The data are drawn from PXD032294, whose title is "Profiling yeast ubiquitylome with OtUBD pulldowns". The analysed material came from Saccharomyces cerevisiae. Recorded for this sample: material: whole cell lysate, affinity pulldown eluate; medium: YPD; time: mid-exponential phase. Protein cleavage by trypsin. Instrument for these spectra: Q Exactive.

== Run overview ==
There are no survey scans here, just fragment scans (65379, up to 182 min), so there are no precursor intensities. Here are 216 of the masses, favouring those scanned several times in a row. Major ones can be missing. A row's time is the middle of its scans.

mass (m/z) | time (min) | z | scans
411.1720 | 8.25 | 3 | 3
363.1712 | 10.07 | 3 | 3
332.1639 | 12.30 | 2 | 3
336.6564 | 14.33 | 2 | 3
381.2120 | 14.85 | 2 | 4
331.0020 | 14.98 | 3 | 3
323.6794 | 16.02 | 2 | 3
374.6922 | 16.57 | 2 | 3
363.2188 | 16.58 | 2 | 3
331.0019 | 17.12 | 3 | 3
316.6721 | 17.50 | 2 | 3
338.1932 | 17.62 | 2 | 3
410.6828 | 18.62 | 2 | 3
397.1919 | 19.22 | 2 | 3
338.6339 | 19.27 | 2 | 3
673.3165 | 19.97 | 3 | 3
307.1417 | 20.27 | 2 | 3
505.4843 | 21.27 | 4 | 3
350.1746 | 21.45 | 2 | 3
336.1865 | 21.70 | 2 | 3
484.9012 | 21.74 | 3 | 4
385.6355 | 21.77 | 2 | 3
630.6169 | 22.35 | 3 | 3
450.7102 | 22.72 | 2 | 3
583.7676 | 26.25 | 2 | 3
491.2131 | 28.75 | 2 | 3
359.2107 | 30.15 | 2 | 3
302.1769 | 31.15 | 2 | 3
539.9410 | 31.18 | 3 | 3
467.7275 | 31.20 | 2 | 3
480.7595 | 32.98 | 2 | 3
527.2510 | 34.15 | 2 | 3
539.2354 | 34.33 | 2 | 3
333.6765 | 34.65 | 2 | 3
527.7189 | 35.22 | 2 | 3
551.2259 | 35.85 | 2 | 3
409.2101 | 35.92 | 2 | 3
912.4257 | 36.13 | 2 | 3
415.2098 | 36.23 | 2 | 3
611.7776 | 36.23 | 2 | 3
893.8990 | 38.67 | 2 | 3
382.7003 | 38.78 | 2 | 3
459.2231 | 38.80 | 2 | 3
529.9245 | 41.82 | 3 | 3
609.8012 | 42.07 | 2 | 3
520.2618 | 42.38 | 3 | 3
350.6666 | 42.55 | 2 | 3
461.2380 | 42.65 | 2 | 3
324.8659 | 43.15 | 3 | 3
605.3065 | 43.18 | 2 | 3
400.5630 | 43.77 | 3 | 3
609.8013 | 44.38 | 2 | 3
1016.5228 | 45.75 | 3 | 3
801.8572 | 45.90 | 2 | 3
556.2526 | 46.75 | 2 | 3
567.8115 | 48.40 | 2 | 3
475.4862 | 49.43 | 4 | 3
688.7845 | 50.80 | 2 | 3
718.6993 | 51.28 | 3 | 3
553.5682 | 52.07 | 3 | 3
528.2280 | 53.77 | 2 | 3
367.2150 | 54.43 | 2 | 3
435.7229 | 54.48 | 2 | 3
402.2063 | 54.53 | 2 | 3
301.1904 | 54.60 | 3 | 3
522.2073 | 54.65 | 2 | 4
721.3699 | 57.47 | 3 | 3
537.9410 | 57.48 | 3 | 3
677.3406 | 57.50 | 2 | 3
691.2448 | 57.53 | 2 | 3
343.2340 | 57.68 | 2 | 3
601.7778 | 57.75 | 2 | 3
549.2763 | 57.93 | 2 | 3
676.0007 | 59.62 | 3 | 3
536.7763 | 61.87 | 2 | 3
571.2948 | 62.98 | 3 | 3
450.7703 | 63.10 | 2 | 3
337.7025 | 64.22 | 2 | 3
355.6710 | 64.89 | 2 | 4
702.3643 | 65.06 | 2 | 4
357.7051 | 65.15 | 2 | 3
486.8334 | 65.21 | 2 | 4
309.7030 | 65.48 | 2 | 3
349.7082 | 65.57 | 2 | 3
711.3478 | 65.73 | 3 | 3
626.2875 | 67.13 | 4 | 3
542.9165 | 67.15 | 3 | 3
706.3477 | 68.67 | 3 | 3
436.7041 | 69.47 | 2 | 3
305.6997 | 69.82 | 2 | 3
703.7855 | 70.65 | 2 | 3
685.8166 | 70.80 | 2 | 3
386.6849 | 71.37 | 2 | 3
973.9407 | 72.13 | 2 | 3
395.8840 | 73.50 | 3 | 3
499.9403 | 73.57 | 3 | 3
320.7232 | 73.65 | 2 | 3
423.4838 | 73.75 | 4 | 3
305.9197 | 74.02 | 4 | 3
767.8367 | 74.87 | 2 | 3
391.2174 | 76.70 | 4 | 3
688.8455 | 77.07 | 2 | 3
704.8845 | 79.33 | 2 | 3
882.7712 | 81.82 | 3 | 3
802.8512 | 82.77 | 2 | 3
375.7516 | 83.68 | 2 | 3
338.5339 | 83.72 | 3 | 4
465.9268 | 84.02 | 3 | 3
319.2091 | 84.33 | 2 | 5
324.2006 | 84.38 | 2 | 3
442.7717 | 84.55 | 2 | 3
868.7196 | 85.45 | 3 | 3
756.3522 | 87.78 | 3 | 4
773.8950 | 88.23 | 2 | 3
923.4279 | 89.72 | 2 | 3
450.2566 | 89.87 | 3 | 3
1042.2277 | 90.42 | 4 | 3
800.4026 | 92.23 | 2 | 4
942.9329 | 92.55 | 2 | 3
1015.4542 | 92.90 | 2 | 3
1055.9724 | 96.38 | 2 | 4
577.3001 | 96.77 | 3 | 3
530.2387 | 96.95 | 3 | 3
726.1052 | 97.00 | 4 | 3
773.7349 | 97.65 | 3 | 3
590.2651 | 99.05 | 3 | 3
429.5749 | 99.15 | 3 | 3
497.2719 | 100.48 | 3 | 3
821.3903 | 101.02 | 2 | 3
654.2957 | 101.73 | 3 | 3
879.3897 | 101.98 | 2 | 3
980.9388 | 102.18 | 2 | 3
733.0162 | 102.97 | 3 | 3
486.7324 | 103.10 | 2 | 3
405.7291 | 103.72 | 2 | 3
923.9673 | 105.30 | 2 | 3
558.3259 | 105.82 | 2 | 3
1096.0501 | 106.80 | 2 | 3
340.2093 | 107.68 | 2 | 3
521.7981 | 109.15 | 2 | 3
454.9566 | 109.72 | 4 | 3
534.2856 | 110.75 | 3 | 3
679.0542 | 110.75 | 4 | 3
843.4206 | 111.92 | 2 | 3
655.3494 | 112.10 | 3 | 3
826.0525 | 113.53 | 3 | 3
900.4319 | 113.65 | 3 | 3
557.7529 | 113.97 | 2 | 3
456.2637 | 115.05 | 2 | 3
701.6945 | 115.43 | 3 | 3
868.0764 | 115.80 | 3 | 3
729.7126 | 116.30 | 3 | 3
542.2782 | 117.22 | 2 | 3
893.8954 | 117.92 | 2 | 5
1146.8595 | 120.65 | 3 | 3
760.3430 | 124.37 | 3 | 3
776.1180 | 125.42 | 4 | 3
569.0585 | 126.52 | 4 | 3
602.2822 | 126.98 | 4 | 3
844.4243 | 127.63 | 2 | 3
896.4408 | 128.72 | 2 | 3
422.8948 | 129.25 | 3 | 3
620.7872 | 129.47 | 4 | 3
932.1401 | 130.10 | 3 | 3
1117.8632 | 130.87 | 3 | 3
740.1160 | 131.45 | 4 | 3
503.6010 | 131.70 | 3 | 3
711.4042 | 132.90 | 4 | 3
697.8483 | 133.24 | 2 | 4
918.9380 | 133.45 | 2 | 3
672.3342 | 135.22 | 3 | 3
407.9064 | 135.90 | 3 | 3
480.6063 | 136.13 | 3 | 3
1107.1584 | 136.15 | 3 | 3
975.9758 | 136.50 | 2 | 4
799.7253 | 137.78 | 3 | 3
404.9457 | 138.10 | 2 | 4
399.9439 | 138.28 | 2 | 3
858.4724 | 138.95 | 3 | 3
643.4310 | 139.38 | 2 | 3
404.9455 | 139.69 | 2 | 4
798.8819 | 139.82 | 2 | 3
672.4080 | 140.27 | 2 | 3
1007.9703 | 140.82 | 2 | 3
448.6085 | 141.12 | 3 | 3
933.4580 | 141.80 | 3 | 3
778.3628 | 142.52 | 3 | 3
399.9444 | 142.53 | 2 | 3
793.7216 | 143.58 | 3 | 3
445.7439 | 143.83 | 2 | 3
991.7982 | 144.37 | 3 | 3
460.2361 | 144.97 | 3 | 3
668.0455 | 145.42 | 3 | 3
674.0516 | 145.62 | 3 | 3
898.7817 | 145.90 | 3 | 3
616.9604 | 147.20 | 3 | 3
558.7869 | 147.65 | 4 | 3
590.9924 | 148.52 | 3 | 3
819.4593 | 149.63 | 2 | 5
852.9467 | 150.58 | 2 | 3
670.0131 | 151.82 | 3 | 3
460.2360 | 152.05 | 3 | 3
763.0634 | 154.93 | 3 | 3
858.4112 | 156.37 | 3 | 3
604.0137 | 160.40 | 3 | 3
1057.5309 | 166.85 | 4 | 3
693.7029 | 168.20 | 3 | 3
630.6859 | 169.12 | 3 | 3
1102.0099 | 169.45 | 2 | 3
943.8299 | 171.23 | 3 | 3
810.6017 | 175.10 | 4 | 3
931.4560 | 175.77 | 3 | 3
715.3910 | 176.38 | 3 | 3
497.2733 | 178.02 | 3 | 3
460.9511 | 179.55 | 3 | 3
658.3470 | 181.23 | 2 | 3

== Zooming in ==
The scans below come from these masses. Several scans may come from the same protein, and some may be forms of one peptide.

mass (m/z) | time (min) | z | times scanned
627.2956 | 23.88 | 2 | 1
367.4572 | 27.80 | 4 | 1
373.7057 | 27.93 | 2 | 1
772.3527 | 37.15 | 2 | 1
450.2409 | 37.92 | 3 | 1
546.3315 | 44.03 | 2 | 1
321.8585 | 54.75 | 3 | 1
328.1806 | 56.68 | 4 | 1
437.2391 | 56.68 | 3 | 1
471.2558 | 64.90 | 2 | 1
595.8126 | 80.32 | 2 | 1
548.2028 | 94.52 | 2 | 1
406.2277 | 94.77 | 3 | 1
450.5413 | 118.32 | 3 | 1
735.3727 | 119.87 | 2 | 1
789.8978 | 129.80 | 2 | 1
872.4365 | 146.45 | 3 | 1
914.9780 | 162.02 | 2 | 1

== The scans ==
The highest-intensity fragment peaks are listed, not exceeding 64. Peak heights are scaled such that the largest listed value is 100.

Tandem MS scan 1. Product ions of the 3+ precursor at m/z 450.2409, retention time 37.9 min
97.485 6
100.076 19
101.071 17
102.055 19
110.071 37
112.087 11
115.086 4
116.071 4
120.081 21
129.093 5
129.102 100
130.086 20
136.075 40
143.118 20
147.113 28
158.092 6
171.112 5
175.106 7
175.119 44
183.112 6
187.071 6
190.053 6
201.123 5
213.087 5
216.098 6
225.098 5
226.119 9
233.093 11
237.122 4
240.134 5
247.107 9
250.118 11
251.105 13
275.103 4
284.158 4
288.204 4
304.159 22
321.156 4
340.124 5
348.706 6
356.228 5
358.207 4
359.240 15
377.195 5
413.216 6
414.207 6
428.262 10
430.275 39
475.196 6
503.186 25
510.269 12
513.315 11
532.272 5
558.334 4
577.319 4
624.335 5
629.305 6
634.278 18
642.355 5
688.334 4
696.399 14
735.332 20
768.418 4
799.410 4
Best match: KQVATNEM(+15.99)AALR via the M+1 peak
Estimated probability: 99%
Fragment assignments: [(101.071, "Q immonium"), (102.055, "E immonium"), (112.087, "R-NH3 immonium"), (120.081, "b2-H2O 2+"), (158.092, "y1-NH3"), (175.119, "y1"), (240.134, "b2-NH3"), (288.204, "y2"), (356.228, "b3"), (359.240, "y3"), (377.195, "b7-H2O 2+"), (430.275, "y4"), (513.315, "y5-CH4SO"), (642.355, "b6")]

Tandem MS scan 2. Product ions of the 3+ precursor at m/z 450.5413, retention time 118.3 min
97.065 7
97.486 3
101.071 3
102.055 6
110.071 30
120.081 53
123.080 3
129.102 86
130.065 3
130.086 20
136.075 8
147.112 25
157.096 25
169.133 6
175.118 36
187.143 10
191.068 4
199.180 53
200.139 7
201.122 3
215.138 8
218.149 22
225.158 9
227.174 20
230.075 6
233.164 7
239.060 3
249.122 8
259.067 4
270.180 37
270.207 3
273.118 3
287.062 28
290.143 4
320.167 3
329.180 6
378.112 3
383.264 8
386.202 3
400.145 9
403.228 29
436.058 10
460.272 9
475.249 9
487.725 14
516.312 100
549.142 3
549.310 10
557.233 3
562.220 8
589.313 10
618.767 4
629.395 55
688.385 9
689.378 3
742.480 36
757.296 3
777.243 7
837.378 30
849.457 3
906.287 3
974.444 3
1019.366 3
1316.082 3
Best match: ILC(+45.99)HC(+45.99)VELEAK
Estimated probability: 99%
Fragment assignments: [(102.055, "E immonium"), (110.071, "H immonium"), (129.102, "y1-H2O"), (130.086, "y1-NH3"), (147.112, "y1"), (199.180, "a2"), (200.139, "y2-H2O"), (201.122, "y2-NH3"), (218.149, "y2"), (227.174, "b2"), (329.180, "y3-H2O"), (378.112, "internal C(+45.99)VE"), (400.145, "internal LC(+45.99)H"), (436.058, "internal C(+45.99)HC(+45.99)"), (460.272, "y4"), (487.725, "y8 2+"), (549.142, "internal LC(+45.99)HC(+45.99)"), (562.220, "y9 2+"), (589.313, "y5"), (618.767, "y10 2+"), (688.385, "y6"), (837.378, "y7"), (974.444, "y8")]

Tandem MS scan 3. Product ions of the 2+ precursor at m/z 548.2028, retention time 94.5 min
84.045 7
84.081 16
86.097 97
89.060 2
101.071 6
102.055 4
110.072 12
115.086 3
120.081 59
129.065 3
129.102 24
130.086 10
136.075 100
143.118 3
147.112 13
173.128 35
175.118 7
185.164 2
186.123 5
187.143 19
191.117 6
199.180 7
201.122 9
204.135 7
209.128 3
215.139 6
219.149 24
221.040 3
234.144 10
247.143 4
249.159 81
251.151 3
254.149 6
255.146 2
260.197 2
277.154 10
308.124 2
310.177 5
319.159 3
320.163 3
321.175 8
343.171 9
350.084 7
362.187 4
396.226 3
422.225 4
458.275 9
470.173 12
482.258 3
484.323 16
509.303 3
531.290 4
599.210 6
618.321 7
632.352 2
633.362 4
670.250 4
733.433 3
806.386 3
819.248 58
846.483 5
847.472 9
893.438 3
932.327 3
Best match: YIC(+45.99)AEC(+45.99)SSK
Estimated probability: 99%
Fragment assignments: [(84.045, "E-H2O immonium"), (84.081, "K-NH3 immonium"), (86.097, "L/I immonium"), (102.055, "E immonium"), (129.102, "y1-H2O"), (130.086, "y1-NH3"), (136.075, "Y immonium"), (147.112, "y1"), (221.040, "internal C(+45.99)A"), (234.144, "y2"), (249.159, "a2"), (277.154, "b2"), (321.175, "y3"), (350.084, "internal C(+45.99)AE"), (470.173, "y4"), (599.210, "y5"), (670.250, "y6"), (819.248, "y7"), (932.327, "y8")]

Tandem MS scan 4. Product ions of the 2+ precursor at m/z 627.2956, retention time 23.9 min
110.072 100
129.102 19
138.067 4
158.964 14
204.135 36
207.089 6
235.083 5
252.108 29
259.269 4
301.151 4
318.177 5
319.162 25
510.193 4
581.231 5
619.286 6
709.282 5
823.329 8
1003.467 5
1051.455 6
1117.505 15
Best match: HNEEAQNLNGK
Estimated probability: 99%
Fragment assignments: [(110.072, "H immonium"), (129.102, "y1-H2O"), (204.135, "y2"), (235.083, "b2-NH3"), (252.108, "b2"), (301.151, "y3-NH3"), (318.177, "y3"), (510.193, "b4"), (581.231, "b5"), (709.282, "b6"), (823.329, "b7")]

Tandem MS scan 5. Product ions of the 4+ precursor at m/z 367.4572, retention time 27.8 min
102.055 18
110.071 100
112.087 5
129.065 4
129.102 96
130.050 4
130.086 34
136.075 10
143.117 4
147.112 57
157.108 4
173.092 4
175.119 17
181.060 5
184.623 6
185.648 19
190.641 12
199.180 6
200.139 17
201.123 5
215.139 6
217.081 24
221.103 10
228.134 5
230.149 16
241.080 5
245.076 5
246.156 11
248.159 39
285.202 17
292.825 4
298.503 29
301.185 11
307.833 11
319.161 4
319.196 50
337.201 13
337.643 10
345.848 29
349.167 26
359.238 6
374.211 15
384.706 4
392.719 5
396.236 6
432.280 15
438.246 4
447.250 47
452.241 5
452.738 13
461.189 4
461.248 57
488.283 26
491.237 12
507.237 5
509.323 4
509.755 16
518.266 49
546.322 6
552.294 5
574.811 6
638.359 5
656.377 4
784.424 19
Best match: RKLEEQHNIATK
Estimated probability: 99%
Fragment assignments: [(102.055, "E immonium"), (110.071, "H immonium"), (112.087, "R-NH3 immonium"), (129.102, "y1-H2O"), (130.086, "y1-NH3"), (147.112, "y1"), (173.092, "internal AT"), (190.641, "b3-H2O 2+"), (200.139, "internal NI-CO"), (228.134, "internal NI"), (230.149, "y2-H2O"), (248.159, "y2"), (285.202, "b2"), (301.185, "y3-H2O"), (307.833, "b7 3+"), (319.196, "y3"), (345.848, "b8 3+"), (392.719, "b6 2+"), (432.280, "y4"), (452.241, "b7-H2O 2+"), (452.738, "b7-NH3 2+"), (461.248, "b7 2+"), (509.755, "b8-NH3 2+"), (518.266, "b8 2+"), (546.322, "y5"), (574.811, "b9 2+"), (638.359, "b5-H2O"), (784.424, "b6")]

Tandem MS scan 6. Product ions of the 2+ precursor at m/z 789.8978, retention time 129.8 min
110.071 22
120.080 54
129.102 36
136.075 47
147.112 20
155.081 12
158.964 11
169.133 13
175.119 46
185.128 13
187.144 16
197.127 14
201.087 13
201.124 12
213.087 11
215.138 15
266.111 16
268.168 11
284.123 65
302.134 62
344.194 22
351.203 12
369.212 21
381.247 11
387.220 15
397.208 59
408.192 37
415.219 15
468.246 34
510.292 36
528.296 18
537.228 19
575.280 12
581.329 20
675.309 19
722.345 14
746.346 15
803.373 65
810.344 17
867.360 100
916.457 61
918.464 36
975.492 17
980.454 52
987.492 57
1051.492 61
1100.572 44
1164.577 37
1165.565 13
Best match: EATILALGAMAEGGM(+15.99)K
Estimated probability: 99%
Fragment assignments: [(129.102, "y1-H2O"), (147.112, "y1"), (185.128, "internal LA"), (187.144, "internal TI-CO"), (197.127, "internal TI-H2O"), (201.087, "b2"), (215.138, "internal TI"), (284.123, "b3-H2O"), (302.134, "b3"), (344.194, "y4-CH4SO"), (397.208, "b4-H2O"), (408.192, "y4"), (415.219, "b4"), (510.292, "b5-H2O"), (528.296, "b5"), (537.228, "y5"), (581.329, "b6-H2O"), (675.309, "y7-CH4SO"), (746.346, "y8-CH4SO"), (803.373, "y9-CH4SO"), (810.344, "y8"), (867.360, "y9"), (916.457, "y10-CH4SO"), (980.454, "y10"), (987.492, "y11-CH4SO"), (1051.492, "y11"), (1100.572, "y12-CH4SO"), (1164.577, "y12")]

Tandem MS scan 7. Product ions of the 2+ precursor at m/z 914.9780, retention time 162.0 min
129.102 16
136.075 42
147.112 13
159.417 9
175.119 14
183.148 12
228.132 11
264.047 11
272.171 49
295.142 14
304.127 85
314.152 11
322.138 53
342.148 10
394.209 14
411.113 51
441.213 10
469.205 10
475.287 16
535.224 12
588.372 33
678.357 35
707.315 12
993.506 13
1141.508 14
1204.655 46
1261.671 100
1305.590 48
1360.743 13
Best match: SSFFVGPASVFDLNLTK
Estimated probability: 90%
Fragment assignments: [(129.102, "y1-H2O"), (147.112, "y1"), (228.132, "internal LN"), (295.142, "internal FF"), (304.127, "b3-H2O"), (322.138, "b3"), (394.209, "internal FFV"), (441.213, "a4"), (469.205, "b4"), (475.287, "y4"), (588.372, "y5"), (1204.655, "y11"), (1261.671, "y12"), (1360.743, "y13")]

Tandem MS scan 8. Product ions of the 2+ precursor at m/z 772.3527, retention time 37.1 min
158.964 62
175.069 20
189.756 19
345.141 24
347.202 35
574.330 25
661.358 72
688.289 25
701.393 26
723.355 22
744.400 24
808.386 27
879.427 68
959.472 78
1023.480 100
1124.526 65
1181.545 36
Best match: SSSTGTGSAM(+15.99)SGGLATR
Estimated probability: 99%
Fragment assignments: [(175.069, "b2"), (345.141, "b4-H2O"), (347.202, "y3"), (574.330, "y6"), (661.358, "y7"), (808.386, "y8"), (879.427, "y9"), (1023.480, "y11"), (1124.526, "y12"), (1181.545, "y13")]

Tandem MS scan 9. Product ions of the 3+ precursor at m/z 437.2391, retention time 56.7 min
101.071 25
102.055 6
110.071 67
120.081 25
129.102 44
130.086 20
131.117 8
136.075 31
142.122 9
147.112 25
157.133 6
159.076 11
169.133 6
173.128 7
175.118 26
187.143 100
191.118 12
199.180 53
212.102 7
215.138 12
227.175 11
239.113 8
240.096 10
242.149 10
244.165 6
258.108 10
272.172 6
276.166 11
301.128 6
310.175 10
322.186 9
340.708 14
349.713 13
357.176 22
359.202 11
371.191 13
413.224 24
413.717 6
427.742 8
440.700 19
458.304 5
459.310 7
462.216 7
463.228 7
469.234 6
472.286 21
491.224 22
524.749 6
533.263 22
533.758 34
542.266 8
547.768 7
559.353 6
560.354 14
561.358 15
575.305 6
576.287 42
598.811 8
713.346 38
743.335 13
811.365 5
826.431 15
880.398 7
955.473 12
Best match: LLQEIHYHTR
Estimated probability: 99%
Fragment assignments: [(101.071, "Q immonium"), (102.055, "E immonium"), (110.071, "H immonium"), (136.075, "Y immonium"), (175.118, "y1"), (199.180, "a2"), (227.175, "b2"), (239.113, "internal HT"), (240.096, "internal QE-H2O"), (242.149, "internal LQ"), (258.108, "internal QE"), (276.166, "y2"), (301.128, "internal HY"), (357.176, "y5 2+"), (359.202, "b6-NH3 2+"), (371.191, "internal LQE"), (413.224, "y3"), (413.717, "y6 2+"), (469.234, "y7-H2O 2+"), (533.263, "y8-H2O 2+"), (533.758, "y8-NH3 2+"), (542.266, "y8 2+"), (576.287, "y4"), (598.811, "y9 2+"), (713.346, "y5"), (826.431, "y6"), (955.473, "y7")]

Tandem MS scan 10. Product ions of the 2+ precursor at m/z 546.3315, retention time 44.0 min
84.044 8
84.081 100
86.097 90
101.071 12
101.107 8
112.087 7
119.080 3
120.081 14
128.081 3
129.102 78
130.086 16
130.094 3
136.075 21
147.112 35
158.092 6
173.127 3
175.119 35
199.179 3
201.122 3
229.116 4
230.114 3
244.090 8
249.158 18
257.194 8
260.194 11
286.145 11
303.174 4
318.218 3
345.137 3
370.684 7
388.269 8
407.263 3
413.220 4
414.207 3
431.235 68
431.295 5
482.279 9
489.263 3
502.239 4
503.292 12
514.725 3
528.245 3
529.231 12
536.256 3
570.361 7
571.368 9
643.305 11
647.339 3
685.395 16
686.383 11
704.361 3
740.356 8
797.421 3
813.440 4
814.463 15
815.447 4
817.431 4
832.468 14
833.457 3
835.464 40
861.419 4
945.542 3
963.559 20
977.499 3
Best match: KKGSGNIFIK
Estimated probability: 99%
Fragment assignments: [(84.081, "K-NH3 immonium"), (86.097, "L/I immonium"), (101.107, "a1"), (120.081, "F immonium"), (129.102, "y1-H2O"), (130.086, "y1-NH3"), (147.112, "y1"), (257.194, "b2"), (260.194, "y2"), (407.263, "y3"), (482.279, "y9 2+"), (685.395, "b7"), (814.463, "b8-H2O"), (815.447, "b8-NH3"), (832.468, "b8"), (835.464, "y8"), (945.542, "b9"), (963.559, "y9")]

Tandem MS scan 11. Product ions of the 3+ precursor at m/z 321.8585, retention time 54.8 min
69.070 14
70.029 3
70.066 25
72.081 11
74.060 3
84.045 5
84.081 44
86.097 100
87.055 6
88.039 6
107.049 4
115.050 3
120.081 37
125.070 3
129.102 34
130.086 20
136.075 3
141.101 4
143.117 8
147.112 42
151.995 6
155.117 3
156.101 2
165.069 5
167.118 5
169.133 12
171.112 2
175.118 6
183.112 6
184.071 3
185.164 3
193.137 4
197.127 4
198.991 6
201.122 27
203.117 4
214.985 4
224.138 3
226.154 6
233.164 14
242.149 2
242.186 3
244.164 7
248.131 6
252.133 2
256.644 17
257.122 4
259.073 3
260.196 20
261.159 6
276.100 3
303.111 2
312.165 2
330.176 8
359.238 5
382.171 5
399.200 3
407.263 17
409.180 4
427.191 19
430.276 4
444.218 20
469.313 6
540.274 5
Against scan 10, the neutral mass is about 128.09 Da lighter. Shared peaks include that scan's y1, y2 and y3.
Best match: KGSGNIFIK
Estimated probability: 99%
Fragment assignments: [(74.060, "y1 2+"), (84.081, "K-NH3 immonium"), (86.097, "L/I immonium"), (87.055, "N immonium"), (120.081, "F immonium"), (129.102, "y1-H2O"), (130.086, "y1-NH3"), (147.112, "y1"), (233.164, "internal IF-CO"), (242.186, "y2-H2O"), (260.196, "y2"), (261.159, "internal IF"), (312.165, "b4-H2O"), (330.176, "b4"), (407.263, "y3"), (427.191, "b5-NH3"), (444.218, "b5"), (540.274, "b6-NH3")]

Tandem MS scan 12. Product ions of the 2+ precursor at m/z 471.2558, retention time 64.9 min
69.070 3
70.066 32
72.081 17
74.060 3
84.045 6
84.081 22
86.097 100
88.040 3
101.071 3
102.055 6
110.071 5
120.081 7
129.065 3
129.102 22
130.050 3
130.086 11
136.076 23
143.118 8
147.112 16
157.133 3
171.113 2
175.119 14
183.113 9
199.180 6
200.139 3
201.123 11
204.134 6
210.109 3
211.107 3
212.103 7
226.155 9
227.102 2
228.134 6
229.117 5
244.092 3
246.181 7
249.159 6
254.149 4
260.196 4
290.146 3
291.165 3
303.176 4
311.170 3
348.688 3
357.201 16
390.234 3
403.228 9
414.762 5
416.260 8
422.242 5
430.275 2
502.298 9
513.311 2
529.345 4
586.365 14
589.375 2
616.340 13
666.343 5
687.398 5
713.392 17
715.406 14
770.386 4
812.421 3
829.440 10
Best match: LDPNVIDR
Estimated probability: 99%
Fragment assignments: [(70.066, "P immonium"), (72.081, "V immonium"), (86.097, "L/I immonium"), (88.040, "D immonium"), (175.119, "y1"), (201.123, "a2"), (211.107, "b2-H2O"), (212.103, "internal PN"), (229.117, "b2"), (290.146, "y2"), (311.170, "internal PNV"), (348.688, "y6-NH3 2+"), (357.201, "y6 2+"), (403.228, "y3"), (502.298, "y4"), (616.340, "y5"), (713.392, "y6")]

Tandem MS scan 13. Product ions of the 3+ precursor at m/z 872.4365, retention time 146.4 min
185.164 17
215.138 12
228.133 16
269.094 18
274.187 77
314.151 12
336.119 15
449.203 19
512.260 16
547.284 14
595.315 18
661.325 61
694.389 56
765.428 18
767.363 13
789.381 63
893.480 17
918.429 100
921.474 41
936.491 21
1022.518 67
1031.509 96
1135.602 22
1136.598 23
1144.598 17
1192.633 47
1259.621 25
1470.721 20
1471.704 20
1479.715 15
Best match: TTAAHLVAQELGYDILEQNASDVR via the M+1 peak
Estimated probability: 85%
Fragment assignments: [(274.187, "y2"), (336.119, "internal GYD"), (449.203, "internal LGYD"), (547.284, "y5"), (595.315, "b6"), (661.325, "y6"), (694.389, "b7"), (765.428, "b8"), (789.381, "y7"), (893.480, "b9"), (918.429, "y8"), (1022.518, "b10"), (1031.509, "y9"), (1135.602, "b11"), (1136.598, "b11 M+1"), (1144.598, "y10"), (1192.633, "b12"), (1259.621, "y11"), (1470.721, "b14"), (1479.715, "y13")]

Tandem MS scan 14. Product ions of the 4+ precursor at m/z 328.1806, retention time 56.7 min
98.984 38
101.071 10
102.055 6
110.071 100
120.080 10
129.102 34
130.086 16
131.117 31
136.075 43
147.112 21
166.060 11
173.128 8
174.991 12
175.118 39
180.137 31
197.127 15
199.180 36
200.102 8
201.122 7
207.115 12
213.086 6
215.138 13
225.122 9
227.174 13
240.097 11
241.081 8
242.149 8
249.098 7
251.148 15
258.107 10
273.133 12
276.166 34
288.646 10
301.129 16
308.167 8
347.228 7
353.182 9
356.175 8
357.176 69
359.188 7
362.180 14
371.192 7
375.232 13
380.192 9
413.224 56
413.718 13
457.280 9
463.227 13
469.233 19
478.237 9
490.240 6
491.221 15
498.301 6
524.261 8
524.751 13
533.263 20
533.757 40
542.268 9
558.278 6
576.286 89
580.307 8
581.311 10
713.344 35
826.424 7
The same neutral mass as scan 9, at another charge and at about the same time. Recurring here: that scan's y2, y3, y4, y5, y5 2+, y6, y6 2+ and y8 2+.
Best match: LLQEIHYHTR
Estimated probability: 99%
Fragment assignments: [(101.071, "Q immonium"), (102.055, "E immonium"), (110.071, "H immonium"), (136.075, "Y immonium"), (175.118, "y1"), (199.180, "a2"), (207.115, "y3 2+"), (227.174, "b2"), (240.097, "internal QE-H2O"), (242.149, "internal LQ"), (251.148, "internal IH"), (258.107, "internal QE"), (273.133, "internal HY-CO"), (276.166, "y2"), (288.646, "y4 2+"), (301.129, "internal HY"), (353.182, "internal LQE-H2O"), (357.176, "y5 2+"), (362.180, "internal EIH-H2O"), (371.192, "internal LQE"), (380.192, "internal EIH"), (413.224, "y3"), (413.718, "y6 2+"), (469.233, "y7-H2O 2+"), (478.237, "y7 2+"), (533.263, "y8-H2O 2+"), (533.757, "y8-NH3 2+"), (542.268, "y8 2+"), (558.278, "y4-H2O"), (576.286, "y4"), (713.344, "y5"), (826.424, "y6")]

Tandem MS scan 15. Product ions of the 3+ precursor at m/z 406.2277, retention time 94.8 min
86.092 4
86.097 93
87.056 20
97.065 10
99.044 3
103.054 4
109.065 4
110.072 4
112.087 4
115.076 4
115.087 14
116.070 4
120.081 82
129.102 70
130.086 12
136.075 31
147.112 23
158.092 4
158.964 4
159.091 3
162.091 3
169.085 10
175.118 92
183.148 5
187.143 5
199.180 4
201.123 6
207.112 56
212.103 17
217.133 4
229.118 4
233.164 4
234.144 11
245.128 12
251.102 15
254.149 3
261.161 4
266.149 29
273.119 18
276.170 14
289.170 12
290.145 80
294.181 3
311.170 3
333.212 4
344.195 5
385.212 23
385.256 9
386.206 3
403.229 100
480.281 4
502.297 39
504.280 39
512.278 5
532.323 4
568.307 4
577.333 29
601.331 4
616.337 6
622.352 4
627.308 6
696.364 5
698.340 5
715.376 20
Against scan 12, the neutral mass is about 275.16 Da heavier. Shared peaks include that scan's y1, y2, y3, y4 and y5. Shifted by that mass: scan 12's b2 to 504.280 (b4 here).
Best match: FKLDPNVIDR
Estimated probability: 98%
Fragment assignments: [(86.097, "L/I immonium"), (87.056, "N immonium"), (112.087, "R-NH3 immonium"), (120.081, "F immonium"), (158.092, "y1-NH3"), (175.118, "y1"), (201.123, "internal LD-CO"), (212.103, "internal PN"), (229.118, "internal LD"), (273.119, "y2-NH3"), (276.170, "b2"), (290.145, "y2"), (311.170, "internal PNV"), (386.206, "y3-NH3"), (403.229, "y3"), (502.297, "y4"), (504.280, "b4"), (601.331, "b5"), (616.337, "y5"), (696.364, "y6-NH3"), (715.376, "b6")]

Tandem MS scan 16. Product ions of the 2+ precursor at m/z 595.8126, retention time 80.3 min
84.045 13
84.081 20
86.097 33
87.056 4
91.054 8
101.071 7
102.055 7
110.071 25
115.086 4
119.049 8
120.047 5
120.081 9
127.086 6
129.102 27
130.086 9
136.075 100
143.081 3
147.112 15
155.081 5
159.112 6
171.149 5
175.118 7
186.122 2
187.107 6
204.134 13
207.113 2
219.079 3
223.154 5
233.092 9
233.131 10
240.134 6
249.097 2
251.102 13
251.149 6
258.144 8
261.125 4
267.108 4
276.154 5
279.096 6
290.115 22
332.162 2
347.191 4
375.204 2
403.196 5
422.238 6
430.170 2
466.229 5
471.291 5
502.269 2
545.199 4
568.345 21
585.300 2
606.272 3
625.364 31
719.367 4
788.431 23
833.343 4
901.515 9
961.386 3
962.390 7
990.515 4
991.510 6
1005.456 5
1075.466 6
Best match: AAM(+15.99)LYGPPGIGK
Estimated probability: 99%
Fragment assignments: [(84.081, "K-NH3 immonium"), (86.097, "L/I immonium"), (115.086, "a2"), (127.086, "internal GP-CO"), (129.102, "y1-H2O"), (130.086, "y1-NH3"), (136.075, "Y immonium"), (143.081, "b2"), (147.112, "y1"), (155.081, "internal GP"), (186.122, "y2-H2O"), (187.107, "y2-NH3"), (204.134, "y2"), (219.079, "internal AM(+15.99)"), (233.131, "internal M(+15.99)L-CO"), (261.125, "internal M(+15.99)L"), (290.115, "b3"), (332.162, "internal AM(+15.99)L"), (375.204, "a4"), (403.196, "b4"), (422.238, "internal PPGIG"), (471.291, "y5"), (568.345, "y6"), (625.364, "y7"), (788.431, "y8"), (901.515, "y9")]

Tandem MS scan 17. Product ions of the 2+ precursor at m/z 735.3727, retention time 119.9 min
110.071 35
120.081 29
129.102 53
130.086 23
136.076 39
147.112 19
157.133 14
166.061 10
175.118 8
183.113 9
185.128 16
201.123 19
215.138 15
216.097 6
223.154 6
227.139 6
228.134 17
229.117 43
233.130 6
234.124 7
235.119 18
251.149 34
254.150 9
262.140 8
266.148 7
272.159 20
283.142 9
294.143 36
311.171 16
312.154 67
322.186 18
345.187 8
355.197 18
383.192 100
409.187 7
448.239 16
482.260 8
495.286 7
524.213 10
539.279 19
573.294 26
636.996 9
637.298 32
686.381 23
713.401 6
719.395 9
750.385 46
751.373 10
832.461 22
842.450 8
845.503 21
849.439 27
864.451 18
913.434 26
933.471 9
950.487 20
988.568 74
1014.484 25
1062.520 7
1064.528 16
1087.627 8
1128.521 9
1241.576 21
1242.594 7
Best match: IDLNTYIIDM(+15.99)SR
Estimated probability: 90%
Fragment assignments: [(136.076, "Y immonium"), (175.118, "y1"), (201.123, "a2"), (229.117, "b2"), (345.187, "y3-CH4SO"), (409.187, "y3"), (524.213, "y4"), (539.279, "b5-H2O"), (573.294, "y5-CH4SO"), (637.298, "y5"), (686.381, "y6-CH4SO"), (750.385, "y6"), (849.439, "y7-CH4SO"), (913.434, "y7"), (950.487, "y8-CH4SO"), (1014.484, "y8"), (1064.528, "y9-CH4SO"), (1128.521, "y9")]

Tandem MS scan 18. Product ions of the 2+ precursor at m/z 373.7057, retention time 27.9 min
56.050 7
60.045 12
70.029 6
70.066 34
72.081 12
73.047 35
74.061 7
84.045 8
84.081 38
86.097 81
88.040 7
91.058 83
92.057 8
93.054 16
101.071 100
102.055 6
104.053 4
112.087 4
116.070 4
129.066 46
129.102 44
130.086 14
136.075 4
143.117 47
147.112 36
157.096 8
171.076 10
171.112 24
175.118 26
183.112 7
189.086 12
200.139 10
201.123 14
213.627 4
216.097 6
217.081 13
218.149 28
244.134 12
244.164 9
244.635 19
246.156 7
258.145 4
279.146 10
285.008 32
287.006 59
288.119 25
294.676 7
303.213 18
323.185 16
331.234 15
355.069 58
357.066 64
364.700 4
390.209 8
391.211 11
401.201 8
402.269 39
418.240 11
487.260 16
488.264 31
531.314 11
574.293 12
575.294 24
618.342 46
Best match: GASEALAK
Estimated probability: 99%
Fragment assignments: [(60.045, "S immonium"), (84.045, "E-H2O immonium"), (84.081, "K-NH3 immonium"), (86.097, "L/I immonium"), (101.071, "a2"), (102.055, "E immonium"), (129.066, "b2"), (129.102, "y1-H2O"), (130.086, "y1-NH3"), (147.112, "y1"), (200.139, "y2-H2O"), (201.123, "y2-NH3"), (216.097, "b3"), (218.149, "y2"), (288.119, "internal ASE"), (331.234, "y3"), (364.700, "p-H2O 2+"), (401.201, "internal SEAL"), (402.269, "y4"), (531.314, "y5"), (618.342, "y6")]

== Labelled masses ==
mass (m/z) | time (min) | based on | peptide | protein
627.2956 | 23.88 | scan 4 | HNEEAQNLNGK | RFC1
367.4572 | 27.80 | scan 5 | RKLEEQHNIATK | RFC1
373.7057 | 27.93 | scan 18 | GASEALAK | RFC1
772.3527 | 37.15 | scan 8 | SSSTGTGSAM(+15.99)SGGLATR | BIM1
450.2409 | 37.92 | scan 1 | KQVATNEM(+15.99)AALR via the M+1 peak | MRD1
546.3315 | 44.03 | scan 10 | KKGSGNIFIK | PAB1
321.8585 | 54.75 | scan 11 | KGSGNIFIK | PAB1
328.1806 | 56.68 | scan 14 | LLQEIHYHTR | RFC1
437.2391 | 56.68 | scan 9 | LLQEIHYHTR | RFC1
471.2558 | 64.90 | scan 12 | LDPNVIDR | RFC1
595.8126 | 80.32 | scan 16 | AAM(+15.99)LYGPPGIGK | RFC1
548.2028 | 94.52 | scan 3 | YIC(+45.99)AEC(+45.99)SSK | RPC10
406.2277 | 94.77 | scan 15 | FKLDPNVIDR | RFC1
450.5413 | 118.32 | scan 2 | ILC(+45.99)HC(+45.99)VELEAK | KAP104
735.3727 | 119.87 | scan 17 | IDLNTYIIDM(+15.99)SR | KAP104
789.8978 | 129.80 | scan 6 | EATILALGAMAEGGM(+15.99)K | KAP104
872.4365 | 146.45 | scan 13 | TTAAHLVAQELGYDILEQNASDVR via the M+1 peak | RFC1
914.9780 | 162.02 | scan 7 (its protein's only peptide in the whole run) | SSFFVGPASVFDLNLTK | DAL81 (rests on one peptide)

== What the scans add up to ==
- Scans 2, 6 and 17: 3 peptides of Importin subunit beta-2 (KAP104, P38217). These scans cover residues 439-454, 637-647 and 770-781 of its 918 residues.
- Scans 4, 5, 9, 12, 13, 14, 15, 16 and 18: 8 peptides of Replication factor C subunit 1 (RFC1, P38630). These scans cover residues 175-182, 248-259, 348-383, 407-417, 496-505 and 682-691 of its 861 residues.
- Scans 10 and 11: 2 peptides of Polyadenylate-binding protein, cytoplasmic and nuclear (PAB1, P04147). These scans cover residues 122-131 of its 577 residues.